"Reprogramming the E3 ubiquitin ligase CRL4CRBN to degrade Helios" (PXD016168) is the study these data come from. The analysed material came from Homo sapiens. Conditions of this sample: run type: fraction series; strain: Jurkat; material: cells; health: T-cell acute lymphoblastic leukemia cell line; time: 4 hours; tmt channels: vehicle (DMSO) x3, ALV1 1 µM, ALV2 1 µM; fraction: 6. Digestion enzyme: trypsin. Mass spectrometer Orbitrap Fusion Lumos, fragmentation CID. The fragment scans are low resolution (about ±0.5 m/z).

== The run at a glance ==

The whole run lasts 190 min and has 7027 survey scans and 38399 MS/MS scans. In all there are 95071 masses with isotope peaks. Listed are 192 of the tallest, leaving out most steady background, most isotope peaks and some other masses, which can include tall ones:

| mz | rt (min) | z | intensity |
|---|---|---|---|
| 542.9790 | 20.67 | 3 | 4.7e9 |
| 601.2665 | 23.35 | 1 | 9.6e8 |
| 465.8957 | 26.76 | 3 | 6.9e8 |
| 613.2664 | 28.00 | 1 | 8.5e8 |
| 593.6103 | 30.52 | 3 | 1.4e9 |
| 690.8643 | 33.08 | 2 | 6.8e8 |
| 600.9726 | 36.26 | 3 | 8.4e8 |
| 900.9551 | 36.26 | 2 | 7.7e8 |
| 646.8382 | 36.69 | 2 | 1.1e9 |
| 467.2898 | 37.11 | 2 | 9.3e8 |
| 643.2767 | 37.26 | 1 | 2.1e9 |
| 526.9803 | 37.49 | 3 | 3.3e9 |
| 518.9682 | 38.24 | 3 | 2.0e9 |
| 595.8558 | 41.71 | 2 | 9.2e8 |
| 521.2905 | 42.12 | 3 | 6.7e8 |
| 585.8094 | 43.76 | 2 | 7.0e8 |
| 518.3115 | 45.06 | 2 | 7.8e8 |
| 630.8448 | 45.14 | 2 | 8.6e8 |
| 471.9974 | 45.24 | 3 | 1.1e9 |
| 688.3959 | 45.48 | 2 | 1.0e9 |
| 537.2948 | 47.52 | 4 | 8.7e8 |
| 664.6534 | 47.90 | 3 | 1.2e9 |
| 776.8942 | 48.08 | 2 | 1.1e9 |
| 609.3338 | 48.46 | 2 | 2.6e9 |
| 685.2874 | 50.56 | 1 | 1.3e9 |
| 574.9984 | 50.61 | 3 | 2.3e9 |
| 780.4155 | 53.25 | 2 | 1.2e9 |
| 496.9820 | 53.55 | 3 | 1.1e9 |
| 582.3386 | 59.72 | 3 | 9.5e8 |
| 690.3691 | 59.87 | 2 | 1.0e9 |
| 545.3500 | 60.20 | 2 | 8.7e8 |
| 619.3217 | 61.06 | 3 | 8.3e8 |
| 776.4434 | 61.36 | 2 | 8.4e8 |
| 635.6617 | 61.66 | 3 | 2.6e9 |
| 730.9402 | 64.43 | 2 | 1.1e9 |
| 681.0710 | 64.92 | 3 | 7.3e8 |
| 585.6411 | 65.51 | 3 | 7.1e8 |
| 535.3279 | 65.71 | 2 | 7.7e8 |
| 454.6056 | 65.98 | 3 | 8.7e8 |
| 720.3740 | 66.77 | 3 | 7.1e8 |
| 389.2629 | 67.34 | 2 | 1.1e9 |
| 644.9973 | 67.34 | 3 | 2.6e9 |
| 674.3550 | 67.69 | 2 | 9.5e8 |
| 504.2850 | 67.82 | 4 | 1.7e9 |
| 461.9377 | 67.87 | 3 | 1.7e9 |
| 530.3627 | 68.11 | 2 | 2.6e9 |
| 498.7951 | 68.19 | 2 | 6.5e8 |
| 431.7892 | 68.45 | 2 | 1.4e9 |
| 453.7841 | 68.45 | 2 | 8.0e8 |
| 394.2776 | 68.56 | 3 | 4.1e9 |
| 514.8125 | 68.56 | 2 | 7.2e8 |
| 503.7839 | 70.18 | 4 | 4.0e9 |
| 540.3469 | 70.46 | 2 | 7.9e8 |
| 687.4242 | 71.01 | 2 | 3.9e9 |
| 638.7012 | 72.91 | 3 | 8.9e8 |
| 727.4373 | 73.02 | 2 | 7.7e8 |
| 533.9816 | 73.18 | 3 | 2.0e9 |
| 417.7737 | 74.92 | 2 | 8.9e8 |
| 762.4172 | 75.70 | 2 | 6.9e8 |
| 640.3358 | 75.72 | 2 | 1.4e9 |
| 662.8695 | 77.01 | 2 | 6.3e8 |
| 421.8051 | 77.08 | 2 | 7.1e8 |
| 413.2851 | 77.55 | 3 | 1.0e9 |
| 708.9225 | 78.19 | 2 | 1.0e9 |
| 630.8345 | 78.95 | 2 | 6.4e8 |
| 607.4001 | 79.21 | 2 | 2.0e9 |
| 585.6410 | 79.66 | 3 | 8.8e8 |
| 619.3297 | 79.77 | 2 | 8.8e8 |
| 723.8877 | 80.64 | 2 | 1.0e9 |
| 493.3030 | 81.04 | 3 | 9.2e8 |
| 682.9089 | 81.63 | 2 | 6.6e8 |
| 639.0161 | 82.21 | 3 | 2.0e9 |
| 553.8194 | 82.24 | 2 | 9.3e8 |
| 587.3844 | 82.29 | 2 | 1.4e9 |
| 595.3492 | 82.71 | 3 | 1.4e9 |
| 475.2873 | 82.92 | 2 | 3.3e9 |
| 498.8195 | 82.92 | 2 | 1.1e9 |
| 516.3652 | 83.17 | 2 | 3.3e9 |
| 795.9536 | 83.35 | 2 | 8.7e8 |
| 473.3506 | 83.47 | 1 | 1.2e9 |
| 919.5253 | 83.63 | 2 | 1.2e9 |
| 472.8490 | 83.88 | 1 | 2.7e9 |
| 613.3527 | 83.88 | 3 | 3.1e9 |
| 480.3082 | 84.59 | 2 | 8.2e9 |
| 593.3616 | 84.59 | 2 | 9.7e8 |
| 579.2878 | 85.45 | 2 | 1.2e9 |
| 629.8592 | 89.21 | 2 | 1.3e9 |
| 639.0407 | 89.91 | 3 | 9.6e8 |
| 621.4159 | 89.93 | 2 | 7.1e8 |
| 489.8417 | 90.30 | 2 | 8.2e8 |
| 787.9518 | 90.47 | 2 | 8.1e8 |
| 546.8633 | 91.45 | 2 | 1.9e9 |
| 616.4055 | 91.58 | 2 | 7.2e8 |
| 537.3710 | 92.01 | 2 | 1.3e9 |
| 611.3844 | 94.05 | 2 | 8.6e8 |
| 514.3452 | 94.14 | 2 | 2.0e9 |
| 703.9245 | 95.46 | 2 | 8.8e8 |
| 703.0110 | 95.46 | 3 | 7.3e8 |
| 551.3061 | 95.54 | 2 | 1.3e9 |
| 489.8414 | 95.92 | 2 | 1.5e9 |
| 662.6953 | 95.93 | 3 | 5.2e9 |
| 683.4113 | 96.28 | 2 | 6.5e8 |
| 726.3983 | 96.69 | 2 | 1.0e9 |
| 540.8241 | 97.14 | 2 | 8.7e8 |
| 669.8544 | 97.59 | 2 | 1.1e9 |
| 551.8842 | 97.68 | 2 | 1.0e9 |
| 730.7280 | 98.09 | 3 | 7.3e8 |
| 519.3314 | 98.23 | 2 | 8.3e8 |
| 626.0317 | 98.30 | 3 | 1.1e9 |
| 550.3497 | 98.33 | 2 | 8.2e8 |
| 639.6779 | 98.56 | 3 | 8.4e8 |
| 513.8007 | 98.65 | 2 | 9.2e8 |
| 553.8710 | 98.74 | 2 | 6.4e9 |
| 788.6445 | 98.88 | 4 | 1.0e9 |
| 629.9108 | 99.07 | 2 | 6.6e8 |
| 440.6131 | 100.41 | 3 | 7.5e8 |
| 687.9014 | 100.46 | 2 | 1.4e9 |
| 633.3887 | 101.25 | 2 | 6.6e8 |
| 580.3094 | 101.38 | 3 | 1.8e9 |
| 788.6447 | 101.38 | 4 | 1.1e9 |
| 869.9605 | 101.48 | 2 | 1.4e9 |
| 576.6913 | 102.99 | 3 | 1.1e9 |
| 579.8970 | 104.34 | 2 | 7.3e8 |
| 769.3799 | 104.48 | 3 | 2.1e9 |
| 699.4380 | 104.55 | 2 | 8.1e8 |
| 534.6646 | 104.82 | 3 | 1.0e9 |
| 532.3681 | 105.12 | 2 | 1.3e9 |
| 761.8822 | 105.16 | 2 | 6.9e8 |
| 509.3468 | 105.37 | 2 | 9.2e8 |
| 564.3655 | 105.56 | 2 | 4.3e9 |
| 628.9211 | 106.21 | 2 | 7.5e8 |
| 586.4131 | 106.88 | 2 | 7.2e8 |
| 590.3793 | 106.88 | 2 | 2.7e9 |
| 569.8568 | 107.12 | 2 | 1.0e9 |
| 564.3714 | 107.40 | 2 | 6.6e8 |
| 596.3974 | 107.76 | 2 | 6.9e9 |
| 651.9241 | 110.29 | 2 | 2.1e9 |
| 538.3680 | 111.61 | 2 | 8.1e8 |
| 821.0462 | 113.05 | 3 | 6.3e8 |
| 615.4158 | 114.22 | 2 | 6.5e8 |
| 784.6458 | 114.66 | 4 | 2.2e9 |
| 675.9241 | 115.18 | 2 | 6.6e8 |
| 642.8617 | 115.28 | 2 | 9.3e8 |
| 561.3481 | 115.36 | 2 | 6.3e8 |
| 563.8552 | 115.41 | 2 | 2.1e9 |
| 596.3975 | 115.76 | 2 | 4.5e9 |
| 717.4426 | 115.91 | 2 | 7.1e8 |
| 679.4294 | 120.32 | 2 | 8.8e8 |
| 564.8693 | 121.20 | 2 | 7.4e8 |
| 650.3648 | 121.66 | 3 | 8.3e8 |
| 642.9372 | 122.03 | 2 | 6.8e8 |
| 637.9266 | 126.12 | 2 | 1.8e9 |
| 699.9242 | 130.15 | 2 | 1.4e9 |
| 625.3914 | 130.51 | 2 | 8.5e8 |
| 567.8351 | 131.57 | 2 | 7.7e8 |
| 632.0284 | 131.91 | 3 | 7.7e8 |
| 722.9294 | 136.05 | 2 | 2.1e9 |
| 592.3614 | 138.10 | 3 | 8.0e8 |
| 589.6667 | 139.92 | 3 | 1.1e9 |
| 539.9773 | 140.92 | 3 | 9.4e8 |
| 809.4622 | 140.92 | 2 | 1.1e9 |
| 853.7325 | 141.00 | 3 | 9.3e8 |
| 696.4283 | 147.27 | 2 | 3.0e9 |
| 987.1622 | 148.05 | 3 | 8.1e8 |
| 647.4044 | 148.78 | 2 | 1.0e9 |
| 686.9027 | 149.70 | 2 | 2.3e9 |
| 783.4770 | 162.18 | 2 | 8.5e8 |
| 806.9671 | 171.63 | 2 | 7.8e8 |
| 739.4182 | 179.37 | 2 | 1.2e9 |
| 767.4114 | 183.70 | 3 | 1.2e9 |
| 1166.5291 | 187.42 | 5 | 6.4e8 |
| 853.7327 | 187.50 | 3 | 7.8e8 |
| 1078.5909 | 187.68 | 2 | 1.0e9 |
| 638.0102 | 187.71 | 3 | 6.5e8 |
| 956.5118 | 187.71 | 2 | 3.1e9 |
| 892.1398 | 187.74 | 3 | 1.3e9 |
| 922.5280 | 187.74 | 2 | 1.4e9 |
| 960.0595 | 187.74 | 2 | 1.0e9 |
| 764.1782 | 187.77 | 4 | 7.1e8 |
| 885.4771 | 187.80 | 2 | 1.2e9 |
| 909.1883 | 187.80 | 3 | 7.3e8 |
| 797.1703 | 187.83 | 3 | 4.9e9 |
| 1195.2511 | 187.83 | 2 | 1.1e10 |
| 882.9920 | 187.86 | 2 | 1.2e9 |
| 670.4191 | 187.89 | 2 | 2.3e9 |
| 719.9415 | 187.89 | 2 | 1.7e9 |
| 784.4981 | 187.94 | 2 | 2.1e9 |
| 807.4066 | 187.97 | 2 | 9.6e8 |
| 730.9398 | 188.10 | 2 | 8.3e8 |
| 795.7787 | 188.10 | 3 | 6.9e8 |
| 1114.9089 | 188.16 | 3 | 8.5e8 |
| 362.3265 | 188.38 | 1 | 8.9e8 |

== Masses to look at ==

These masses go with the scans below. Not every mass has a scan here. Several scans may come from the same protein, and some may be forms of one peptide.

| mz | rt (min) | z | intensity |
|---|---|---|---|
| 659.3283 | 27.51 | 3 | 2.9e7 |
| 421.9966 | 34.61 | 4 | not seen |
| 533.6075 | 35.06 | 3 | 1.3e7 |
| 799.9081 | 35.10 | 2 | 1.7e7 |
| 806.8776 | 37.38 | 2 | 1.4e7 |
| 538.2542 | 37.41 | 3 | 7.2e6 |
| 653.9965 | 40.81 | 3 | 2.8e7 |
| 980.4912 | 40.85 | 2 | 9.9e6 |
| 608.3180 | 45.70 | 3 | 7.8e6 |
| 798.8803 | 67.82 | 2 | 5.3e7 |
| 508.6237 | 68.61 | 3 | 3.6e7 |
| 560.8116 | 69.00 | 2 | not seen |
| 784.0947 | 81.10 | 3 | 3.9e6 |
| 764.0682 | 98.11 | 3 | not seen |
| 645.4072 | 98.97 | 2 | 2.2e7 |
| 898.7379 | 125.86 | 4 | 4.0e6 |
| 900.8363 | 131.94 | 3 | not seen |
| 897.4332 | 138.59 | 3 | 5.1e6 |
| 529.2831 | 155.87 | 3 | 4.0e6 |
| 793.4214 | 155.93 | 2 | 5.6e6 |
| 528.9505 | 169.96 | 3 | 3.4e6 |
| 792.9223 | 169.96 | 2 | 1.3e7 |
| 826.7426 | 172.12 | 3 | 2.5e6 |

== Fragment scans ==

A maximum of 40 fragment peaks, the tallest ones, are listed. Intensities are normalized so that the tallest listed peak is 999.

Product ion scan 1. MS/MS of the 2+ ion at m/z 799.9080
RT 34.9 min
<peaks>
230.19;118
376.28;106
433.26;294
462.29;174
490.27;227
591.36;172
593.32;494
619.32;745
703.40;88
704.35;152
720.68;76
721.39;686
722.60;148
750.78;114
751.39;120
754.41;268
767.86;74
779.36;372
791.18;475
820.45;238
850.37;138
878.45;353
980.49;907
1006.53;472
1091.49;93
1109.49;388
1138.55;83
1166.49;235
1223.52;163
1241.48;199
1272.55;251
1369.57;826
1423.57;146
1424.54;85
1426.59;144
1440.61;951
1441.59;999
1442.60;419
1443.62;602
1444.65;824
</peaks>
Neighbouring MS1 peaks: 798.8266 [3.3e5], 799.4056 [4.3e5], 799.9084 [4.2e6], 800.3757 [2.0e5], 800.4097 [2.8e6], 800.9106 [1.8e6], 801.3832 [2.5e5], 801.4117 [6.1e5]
Marked peaks: 376.28 [y1], 433.26 [y2], 593.32 [y3], 721.39 [y4], 820.45 [y5], 980.49 [y6], 1109.49 [y7], 1272.55 [y8], 490.27 [b2], 619.32 [b3], 779.36 [b4], 878.45 [b5], 1006.53 [b6], 1166.49 [b7], 1223.52 [b8], 703.40 [y4-H2O], 704.35 [y4-NH3], 1091.49 [y7-H2O], 462.29 [a2], 591.36 [a3], 751.39 [a4], 1138.55 [a7], 791.18 [parent-H2O 2+]
Match: (tmt)-PYEC(cam)VQC(cam)GK(tmt) (prob. 0.98)

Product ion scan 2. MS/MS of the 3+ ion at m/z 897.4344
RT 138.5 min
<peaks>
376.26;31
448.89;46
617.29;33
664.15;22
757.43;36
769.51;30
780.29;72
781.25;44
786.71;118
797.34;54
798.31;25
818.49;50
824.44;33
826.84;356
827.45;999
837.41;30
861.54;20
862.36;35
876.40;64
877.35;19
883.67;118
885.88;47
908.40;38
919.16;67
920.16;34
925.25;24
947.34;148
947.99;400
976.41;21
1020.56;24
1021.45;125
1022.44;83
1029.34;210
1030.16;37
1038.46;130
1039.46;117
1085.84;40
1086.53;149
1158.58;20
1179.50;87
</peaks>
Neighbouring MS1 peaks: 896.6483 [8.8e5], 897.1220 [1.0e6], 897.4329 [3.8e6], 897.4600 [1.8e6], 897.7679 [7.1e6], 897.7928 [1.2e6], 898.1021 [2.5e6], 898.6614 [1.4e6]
Marked peaks: 376.26 [y1], 448.89 [y6 2+], 826.84 [y12 2+], 883.67 [y13 2+], 919.16 [y14 2+], 947.34 [y15 2+], 1029.34 [y16 2+], 1179.50 [y18 2+], 786.71 [y18 3+], 797.34 [b6], 925.25 [b8], 1038.46 [b9], 617.29 [b5-NH3], 780.29 [b6-NH3], 837.41 [b7-NH3], 908.40 [b8-NH3], 1021.45 [b9-NH3], 781.25 [b6-NH3 isotope], 798.31 [b6 isotope], 1022.44 [b9-NH3 isotope]
Match: GYIWNYGAIPQTWEDPGHNDK(tmt) (prob. 0.99)

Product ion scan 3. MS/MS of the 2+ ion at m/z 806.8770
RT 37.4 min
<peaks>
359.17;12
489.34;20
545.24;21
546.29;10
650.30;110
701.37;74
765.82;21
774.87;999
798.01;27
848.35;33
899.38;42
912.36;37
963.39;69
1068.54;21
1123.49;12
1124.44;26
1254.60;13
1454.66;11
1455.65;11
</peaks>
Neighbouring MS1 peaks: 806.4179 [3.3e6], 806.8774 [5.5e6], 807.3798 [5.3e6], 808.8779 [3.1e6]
Marked peaks: 650.30 [y5], 912.36 [y7], 359.17 [b1], 701.37 [b5], 848.35 [b6], 963.39 [b7], 1123.49 [y9-NH3], 798.01 [parent-H2O 2+]
Match: (tmt)-EGGIDM(ox)DAFQER (prob. 0.90)

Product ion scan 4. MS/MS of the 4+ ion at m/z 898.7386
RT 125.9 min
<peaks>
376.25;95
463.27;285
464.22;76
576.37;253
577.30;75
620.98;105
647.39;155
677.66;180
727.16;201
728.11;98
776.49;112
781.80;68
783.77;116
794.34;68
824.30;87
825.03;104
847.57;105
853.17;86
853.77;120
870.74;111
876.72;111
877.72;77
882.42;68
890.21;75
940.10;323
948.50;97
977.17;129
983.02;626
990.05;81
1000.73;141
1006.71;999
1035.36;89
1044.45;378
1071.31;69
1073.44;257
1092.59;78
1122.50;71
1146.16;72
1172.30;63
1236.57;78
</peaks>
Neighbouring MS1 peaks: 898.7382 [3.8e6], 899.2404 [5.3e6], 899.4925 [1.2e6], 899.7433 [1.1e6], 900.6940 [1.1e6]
Marked peaks: 376.25 [y1], 463.27 [y2], 576.37 [y3], 647.39 [y4], 776.49 [y5], 948.50 [y7], 1122.50 [y9], 620.98 [b7 2+], 677.66 [b8 2+], 727.16 [b9 2+], 783.77 [b10 2+], 870.74 [b12 2+], 990.05 [b14 2+], 824.30 [b18 3+], 853.17 [b19 3+], 464.22 [y2 isotope], 577.30 [y3 isotope]
Match: (tmt)-IK(tmt)PVTENLVLSSHTGFC(cam)QSSGDEALSK(tmt) (prob. 0.99)

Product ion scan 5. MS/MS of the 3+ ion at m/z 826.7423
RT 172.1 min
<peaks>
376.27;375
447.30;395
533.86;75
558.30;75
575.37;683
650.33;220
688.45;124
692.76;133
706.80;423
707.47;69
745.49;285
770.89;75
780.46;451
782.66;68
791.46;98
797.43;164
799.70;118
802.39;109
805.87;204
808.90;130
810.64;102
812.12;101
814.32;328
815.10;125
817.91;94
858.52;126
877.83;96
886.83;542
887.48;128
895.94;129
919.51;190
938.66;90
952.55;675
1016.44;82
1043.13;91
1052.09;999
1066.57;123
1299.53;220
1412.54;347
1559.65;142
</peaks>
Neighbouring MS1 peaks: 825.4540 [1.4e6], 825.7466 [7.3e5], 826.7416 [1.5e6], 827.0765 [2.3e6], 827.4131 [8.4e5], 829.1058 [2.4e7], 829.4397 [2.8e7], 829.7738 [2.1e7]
Marked peaks: 376.27 [y1], 447.30 [y2], 575.37 [y3], 688.45 [y4], 745.49 [y5], 919.51 [y7], 1066.57 [y8], 533.86 [y8 2+], 1299.53 [b9], 650.33 [b9 2+], 1412.54 [b10], 706.80 [b10 2+], 1559.65 [b11], 780.46 [b11 2+], 895.94 [b14 2+], 952.55 [b15 2+], 1052.09 [b17 2+], 558.30 [y3-NH3], 858.52 [b13-H2O 2+], 886.83 [b14-H2O 2+], 1043.13 [b17-H2O 2+]
Match: (tmt)-SIFDDDM(ox)DDIFSSGIQAK(tmt) (prob. 0.99)

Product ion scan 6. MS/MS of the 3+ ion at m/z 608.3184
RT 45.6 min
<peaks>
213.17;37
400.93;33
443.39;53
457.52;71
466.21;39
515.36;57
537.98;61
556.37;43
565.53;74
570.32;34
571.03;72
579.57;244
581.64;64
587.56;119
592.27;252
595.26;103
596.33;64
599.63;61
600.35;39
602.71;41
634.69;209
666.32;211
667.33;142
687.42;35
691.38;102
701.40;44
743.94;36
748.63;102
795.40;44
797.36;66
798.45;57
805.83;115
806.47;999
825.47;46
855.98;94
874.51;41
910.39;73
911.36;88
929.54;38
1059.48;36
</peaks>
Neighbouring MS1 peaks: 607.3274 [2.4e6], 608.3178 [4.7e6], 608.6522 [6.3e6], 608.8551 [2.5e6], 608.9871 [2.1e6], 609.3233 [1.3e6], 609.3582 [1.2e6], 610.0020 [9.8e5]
Marked peaks: 466.21 [y3], 595.26 [y4], 666.32 [y5], 795.40 [y6], 910.39 [y7], 634.69 [y8 2+], 748.63 [y10 2+], 805.83 [y11 2+], 213.17 [b2], 443.39 [b4], 556.37 [b5], 457.52 [b6 2+], 579.57 [b8 2+]
Match: IVDDLK(tmt)DEAEQYR (prob. 0.99)

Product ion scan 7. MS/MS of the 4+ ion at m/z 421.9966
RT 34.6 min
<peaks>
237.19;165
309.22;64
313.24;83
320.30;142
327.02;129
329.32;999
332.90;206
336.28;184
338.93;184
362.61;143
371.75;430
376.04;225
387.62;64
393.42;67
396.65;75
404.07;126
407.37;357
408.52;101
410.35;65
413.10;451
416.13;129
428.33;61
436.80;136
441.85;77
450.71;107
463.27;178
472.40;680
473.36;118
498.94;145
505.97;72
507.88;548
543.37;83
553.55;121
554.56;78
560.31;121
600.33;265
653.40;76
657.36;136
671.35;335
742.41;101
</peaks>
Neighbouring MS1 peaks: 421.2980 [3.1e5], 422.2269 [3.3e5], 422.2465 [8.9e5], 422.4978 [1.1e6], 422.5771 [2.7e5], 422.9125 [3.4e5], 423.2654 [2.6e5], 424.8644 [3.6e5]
Marked peaks: 463.27 [y2], 560.31 [y3], 657.36 [y4], 393.42 [y5 2+], 436.80 [y6 2+], 472.40 [y7 2+], 507.88 [y8 2+], 428.33 [b2], 600.33 [b4], 671.35 [b5], 742.41 [b6], 371.75 [b6 2+], 407.37 [b7 2+], 450.71 [b8 2+], 498.94 [y8-H2O 2+], 410.35 [b2-H2O], 653.40 [b5-H2O], 441.85 [b8-H2O 2+], 505.97 [b9-H2O 2+], 329.32 [b1 or y4 2+], 543.37 [b3 or y9 2+]
Match: (tmt)-VVN(deam)GAAASQPPSK(tmt) (prob. 0.95)

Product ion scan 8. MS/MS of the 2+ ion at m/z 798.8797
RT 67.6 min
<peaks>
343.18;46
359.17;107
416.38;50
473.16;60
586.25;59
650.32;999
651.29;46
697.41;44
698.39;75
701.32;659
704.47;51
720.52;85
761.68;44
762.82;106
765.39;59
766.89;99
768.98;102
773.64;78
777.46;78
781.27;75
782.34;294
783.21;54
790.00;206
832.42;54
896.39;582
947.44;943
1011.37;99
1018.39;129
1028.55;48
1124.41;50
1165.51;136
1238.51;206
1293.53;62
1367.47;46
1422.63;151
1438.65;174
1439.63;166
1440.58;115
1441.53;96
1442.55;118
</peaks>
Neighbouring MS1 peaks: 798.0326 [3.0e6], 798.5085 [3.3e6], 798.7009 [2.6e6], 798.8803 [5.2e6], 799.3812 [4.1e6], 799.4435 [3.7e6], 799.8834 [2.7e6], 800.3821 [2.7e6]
Against scan 3, the neutral mass is about 15.99 Da lighter. Shared peaks include scan 3's b1, b5 and y5. Moved by the same mass: scan 3's b6 to 832.42, b7 to 947.44, y7 to 896.39.
Marked peaks: 650.32 [y5], 765.39 [y6], 896.39 [y7], 1011.37 [y8], 1124.41 [y9], 1238.51 [y11], 359.17 [b1], 416.38 [b2], 473.16 [b3], 586.25 [b4], 701.32 [b5], 832.42 [b6], 947.44 [b7], 1018.39 [b8], 1165.51 [b9], 1293.53 [b10], 1422.63 [b11], 790.00 [parent-H2O 2+], 651.29 [y5 isotope]
Match: (tmt)-EGGIDMDAFQER (prob. 0.99)

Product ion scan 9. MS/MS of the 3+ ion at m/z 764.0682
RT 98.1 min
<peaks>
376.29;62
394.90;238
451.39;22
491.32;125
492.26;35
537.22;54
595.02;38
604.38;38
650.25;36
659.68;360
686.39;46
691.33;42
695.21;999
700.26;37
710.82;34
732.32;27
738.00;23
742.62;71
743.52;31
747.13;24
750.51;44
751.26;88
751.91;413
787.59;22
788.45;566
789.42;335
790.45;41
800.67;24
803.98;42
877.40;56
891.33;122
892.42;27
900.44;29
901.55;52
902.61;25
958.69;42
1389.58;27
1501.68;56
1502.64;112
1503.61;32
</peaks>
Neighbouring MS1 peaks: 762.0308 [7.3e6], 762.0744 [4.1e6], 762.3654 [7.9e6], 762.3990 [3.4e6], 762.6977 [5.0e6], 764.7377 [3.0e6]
Marked peaks: 376.29 [y1], 491.32 [y2], 604.38 [y3], 691.33 [y4], 788.45 [y5], 394.90 [y5 2+], 901.55 [y6], 451.39 [y6 2+], 595.02 [b8 2+], 659.68 [b9 2+], 695.21 [b10 2+], 1501.68 [b11], 751.26 [b11 2+], 650.25 [b9-H2O 2+], 891.33 [b14-H2O 2+ or b14-NH3 2+], 492.26 [y2 isotope], 789.42 [y5 isotope], 902.61 [y6 isotope]
Match: (tmt)-TLENDEEQEALPSLDK(tmt) picked at isotope +1 (prob. 0.90)

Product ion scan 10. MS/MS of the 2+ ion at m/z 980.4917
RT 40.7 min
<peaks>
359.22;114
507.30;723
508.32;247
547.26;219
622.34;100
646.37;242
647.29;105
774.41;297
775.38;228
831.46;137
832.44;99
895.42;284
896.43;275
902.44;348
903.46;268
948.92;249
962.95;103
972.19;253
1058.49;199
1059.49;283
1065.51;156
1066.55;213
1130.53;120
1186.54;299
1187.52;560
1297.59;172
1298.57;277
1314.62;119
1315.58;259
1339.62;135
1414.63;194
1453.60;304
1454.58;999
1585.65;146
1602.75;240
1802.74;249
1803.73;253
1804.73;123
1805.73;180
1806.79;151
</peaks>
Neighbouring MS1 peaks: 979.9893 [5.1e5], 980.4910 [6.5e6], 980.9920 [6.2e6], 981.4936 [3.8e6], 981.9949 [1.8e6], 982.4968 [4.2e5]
Marked peaks: 507.30 [y2], 622.34 [y3], 895.42 [y6], 1058.49 [y7], 1186.54 [y9], 1314.62 [y10], 359.22 [b1], 547.26 [b3], 646.37 [b4], 774.41 [b5], 831.46 [b6], 902.44 [b7], 1065.51 [b8], 1453.60 [b12], 1297.59 [y10-NH3], 508.32 [y2 isotope], 647.29 [b4 isotope]
Match: (tmt)-ESTVQGAYGSEDMK(tmt) (prob. 0.99)

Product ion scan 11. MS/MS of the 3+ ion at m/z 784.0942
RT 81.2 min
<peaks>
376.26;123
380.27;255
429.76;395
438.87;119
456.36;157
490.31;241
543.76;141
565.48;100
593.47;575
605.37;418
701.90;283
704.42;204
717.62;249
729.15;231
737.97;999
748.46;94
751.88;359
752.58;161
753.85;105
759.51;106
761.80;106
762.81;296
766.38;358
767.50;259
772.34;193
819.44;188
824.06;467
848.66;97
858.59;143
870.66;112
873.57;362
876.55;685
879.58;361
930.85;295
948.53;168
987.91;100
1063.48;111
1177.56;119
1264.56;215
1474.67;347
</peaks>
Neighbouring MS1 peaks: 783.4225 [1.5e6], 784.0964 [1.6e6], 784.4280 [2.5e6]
Marked peaks: 376.26 [y1], 490.31 [y2], 605.37 [y3], 704.42 [y4], 819.44 [y5], 948.53 [y6], 1063.48 [y7], 1177.56 [y8], 1264.56 [y9], 1474.67 [y11], 737.97 [y11 2+], 879.58 [y14 2+], 456.36 [b2], 593.47 [b3], 876.55 [b6], 438.87 [b6 2+], 543.76 [b8 2+], 701.90 [b11 2+], 766.38 [b12 2+], 824.06 [b13 2+], 873.57 [b14 2+], 930.85 [b15 2+], 987.91 [b16 2+], 870.66 [y14-H2O 2+], 759.51 [b5-H2O], 858.59 [b6-H2O], 565.48 [a3]
Match: (tmt)-LLHPSVPISNDEDVDNK(tmt) (prob. 0.99)

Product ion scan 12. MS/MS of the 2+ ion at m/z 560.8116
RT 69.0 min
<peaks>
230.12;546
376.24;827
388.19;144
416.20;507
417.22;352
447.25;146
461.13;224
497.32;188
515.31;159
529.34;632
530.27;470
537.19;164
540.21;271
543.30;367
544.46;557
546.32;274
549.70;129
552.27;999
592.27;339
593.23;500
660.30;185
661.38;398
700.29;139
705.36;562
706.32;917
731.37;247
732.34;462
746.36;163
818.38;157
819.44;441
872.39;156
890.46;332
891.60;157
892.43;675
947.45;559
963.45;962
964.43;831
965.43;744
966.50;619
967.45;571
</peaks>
Marked peaks: 461.13 [y5], 592.27 [y6], 705.36 [y7], 416.20 [b1], 529.34 [b2], 660.30 [b3], 731.37 [b4], 818.38 [b5], 388.19 [a1]
Match: (tmt)-WLMASAGR (prob. 0.99)

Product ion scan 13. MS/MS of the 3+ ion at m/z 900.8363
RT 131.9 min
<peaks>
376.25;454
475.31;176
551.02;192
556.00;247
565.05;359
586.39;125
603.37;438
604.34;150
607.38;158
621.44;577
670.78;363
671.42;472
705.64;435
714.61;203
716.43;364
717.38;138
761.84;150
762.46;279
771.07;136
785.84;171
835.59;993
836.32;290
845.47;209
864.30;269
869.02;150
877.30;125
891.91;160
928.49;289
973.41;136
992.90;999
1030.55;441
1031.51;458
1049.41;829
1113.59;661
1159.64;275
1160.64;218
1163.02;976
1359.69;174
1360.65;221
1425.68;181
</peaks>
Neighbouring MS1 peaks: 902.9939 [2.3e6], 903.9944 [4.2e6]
Marked peaks: 376.25 [y1], 475.31 [y2], 603.37 [y3], 716.43 [y4], 845.47 [y5], 1031.51 [y7], 1360.65 [y10], 621.44 [b8 2+], 670.78 [b9 2+], 714.61 [b10 2+], 771.07 [b11 2+], 835.59 [b12 2+], 864.30 [b13 2+], 928.49 [b14 2+], 992.90 [b15 2+], 1049.41 [b16 2+], 1113.59 [b17 2+], 1163.02 [b18 2+], 586.39 [y3-NH3], 973.41 [b6-H2O], 761.84 [b11-H2O 2+], 604.34 [y3 isotope], 717.38 [y4 isotope]
Match: (tmt)-YHQVFSHIVSLEGQ(deam)EIQVK(tmt) (prob. 0.55) or (tmt)-YHQVFSHIVSLEGQEIQVK(tmt) picked at isotope +1 (prob. 0.35)
Deamidation and a 13C precursor both add about 1 Da.

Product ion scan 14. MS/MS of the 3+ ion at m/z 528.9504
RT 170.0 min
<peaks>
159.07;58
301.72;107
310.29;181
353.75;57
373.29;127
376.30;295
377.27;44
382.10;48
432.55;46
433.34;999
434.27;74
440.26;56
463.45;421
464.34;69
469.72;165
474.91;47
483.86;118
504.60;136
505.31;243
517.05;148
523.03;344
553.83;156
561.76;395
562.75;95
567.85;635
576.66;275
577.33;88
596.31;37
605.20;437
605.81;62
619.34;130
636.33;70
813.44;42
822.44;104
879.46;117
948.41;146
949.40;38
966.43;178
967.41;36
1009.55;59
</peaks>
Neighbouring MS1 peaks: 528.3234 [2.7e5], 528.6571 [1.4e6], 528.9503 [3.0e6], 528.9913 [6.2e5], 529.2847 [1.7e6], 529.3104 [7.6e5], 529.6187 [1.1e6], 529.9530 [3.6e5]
Marked peaks: 376.30 [y1], 433.34 [y2], 619.34 [y3], 310.29 [y3 2+], 353.75 [y4 2+], 382.10 [y5 2+], 636.33 [b3], 822.44 [b4], 879.46 [b5], 440.26 [b5 2+], 966.43 [b6], 483.86 [b6 2+], 605.20 [b8 2+], 373.29 [y5-H2O 2+], 948.41 [b6-H2O], 474.91 [b6-H2O 2+], 567.85 [b7-H2O 2+], 596.31 [b8-H2O 2+], 523.03 [parent-H2O 3+], 159.07 [imm. W], 377.27 [y1 isotope], 434.27 [y2 isotope], 967.41 [b6 isotope]
Match: (tmt)-WGYWGSWGK(tmt) (prob. 0.99)

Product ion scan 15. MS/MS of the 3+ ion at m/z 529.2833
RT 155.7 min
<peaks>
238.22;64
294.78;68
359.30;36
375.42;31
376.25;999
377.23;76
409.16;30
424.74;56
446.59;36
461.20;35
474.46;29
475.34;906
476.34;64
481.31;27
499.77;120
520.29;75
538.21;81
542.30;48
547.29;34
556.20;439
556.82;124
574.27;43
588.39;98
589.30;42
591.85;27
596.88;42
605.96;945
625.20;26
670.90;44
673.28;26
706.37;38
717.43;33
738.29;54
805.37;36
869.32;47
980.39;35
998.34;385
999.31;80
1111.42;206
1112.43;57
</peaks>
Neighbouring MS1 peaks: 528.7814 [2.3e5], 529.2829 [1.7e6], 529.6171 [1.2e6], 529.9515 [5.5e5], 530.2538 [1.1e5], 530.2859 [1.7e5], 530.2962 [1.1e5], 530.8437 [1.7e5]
Marked peaks: 376.25 [y1], 475.34 [y2], 238.22 [y2 2+], 588.39 [y3], 294.78 [y3 2+], 717.43 [y4], 424.74 [y5 2+], 481.31 [y6 2+], 670.90 [y9 2+], 706.37 [y10 2+], 409.16 [b4], 538.21 [b5], 625.20 [b6], 738.29 [b7], 869.32 [b8], 998.34 [b9], 499.77 [b9 2+], 1111.42 [b10], 556.20 [b10 2+], 605.96 [b11 2+], 980.39 [b9-H2O], 547.29 [b10-H2O 2+], 596.88 [b11-H2O 2+], 377.23 [y1 isotope], 476.34 [y2 isotope], 999.31 [b9 isotope], 1112.43 [b10 isotope]
Match: SSAYESLMEIVK(tmt) (prob. 0.99)

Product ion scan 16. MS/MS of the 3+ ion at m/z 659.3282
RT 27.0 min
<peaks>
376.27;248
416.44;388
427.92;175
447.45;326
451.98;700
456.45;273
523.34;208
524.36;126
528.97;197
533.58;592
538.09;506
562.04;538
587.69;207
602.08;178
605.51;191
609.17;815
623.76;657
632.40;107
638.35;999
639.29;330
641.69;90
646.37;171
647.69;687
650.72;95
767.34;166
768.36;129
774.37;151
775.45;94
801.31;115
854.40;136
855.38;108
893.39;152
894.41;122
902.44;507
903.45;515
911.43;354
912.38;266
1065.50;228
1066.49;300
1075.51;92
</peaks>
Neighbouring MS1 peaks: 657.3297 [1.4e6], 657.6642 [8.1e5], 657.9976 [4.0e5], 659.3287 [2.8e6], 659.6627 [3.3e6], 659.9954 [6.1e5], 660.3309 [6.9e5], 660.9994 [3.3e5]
Compared with scan 10, the neutral mass is about 15.99 Da heavier. Recurring here: that scan's b4, b5, b7 and b8. Moved by the same mass: scan 10's y2 to 523.34, y3 to 638.35, y6 to 911.43.
Marked peaks: 376.27 [y1], 523.34 [y2], 638.35 [y3], 767.34 [y4], 854.40 [y5], 427.92 [y5 2+], 911.43 [y6], 456.45 [y6 2+], 538.09 [y7 2+], 602.08 [y9 2+], 646.37 [b4], 774.37 [b5], 902.44 [b7], 451.98 [b7 2+], 1065.50 [b8], 533.58 [b8 2+], 562.04 [b9 2+], 605.51 [b10 2+], 801.31 [b13 2+], 893.39 [y6-H2O], 639.29 [y3 isotope], 775.45 [b5 isotope]
Match: (tmt)-ESTVQGAYGSEDM(ox)K(tmt) (prob. 0.99)

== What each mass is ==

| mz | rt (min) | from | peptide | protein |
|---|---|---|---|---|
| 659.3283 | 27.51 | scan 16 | (tmt)-ESTVQGAYGSEDM(ox)K(tmt) | GTF2E1 |
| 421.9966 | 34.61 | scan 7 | (tmt)-VVN(deam)GAAASQPPSK(tmt) | SF3B1 |
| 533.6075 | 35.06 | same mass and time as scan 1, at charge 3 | (tmt)-PYEC(cam)VQC(cam)GK(tmt) | ZNF24 (or a close relative) |
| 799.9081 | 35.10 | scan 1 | (tmt)-PYEC(cam)VQC(cam)GK(tmt) | ZNF24 (or a close relative) |
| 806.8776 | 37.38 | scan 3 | (tmt)-EGGIDM(ox)DAFQER | GTF2E1 |
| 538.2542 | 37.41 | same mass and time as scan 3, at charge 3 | (tmt)-EGGIDM(ox)DAFQER | GTF2E1 |
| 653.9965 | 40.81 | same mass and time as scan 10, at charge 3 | (tmt)-ESTVQGAYGSEDMK(tmt) | GTF2E1 |
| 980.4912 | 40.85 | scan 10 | (tmt)-ESTVQGAYGSEDMK(tmt) | GTF2E1 |
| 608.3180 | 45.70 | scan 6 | IVDDLK(tmt)DEAEQYR | SF3B1 |
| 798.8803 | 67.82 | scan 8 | (tmt)-EGGIDMDAFQER | GTF2E1 |
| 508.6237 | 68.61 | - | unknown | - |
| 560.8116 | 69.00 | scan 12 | (tmt)-WLMASAGR | PSME4 |
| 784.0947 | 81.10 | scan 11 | (tmt)-LLHPSVPISNDEDVDNK(tmt) | SARS1 |
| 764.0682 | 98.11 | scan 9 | (tmt)-TLENDEEQEALPSLDK(tmt) picked at isotope +1 | NT5DC1 |
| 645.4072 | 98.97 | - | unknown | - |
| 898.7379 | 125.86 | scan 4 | (tmt)-IK(tmt)PVTENLVLSSHTGFC(cam)QSSGDEALSK(tmt) | ATRX |
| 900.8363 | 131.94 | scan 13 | (tmt)-YHQVFSHIVSLEGQ(deam)EIQVK(tmt) (uncertain) | ZCCHC8 |
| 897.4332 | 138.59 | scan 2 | GYIWNYGAIPQTWEDPGHNDK(tmt) | PPA1 |
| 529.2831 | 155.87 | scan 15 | SSAYESLMEIVK(tmt) | KPNB1 |
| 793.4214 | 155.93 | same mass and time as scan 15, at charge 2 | SSAYESLMEIVK(tmt) | KPNB1 |
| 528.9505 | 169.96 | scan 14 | (tmt)-WGYWGSWGK(tmt) | FAM114A2 |
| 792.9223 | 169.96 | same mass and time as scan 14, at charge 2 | (tmt)-WGYWGSWGK(tmt) | FAM114A2 |
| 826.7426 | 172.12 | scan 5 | (tmt)-SIFDDDM(ox)DDIFSSGIQAK(tmt) | WASHC2A |

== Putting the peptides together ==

- Scans 3, 8, 10 and 16: 2 peptides of General transcription factor IIE subunit 1 (GTF2E1, P29083). These scans cover residues 283-308 of its 439 residues.
- Scans 6 and 7: 2 peptides of Splicing factor 3B subunit 1 (SF3B1, O75533). These scans cover residues 183-195 and 853-865 of its 1304 residues.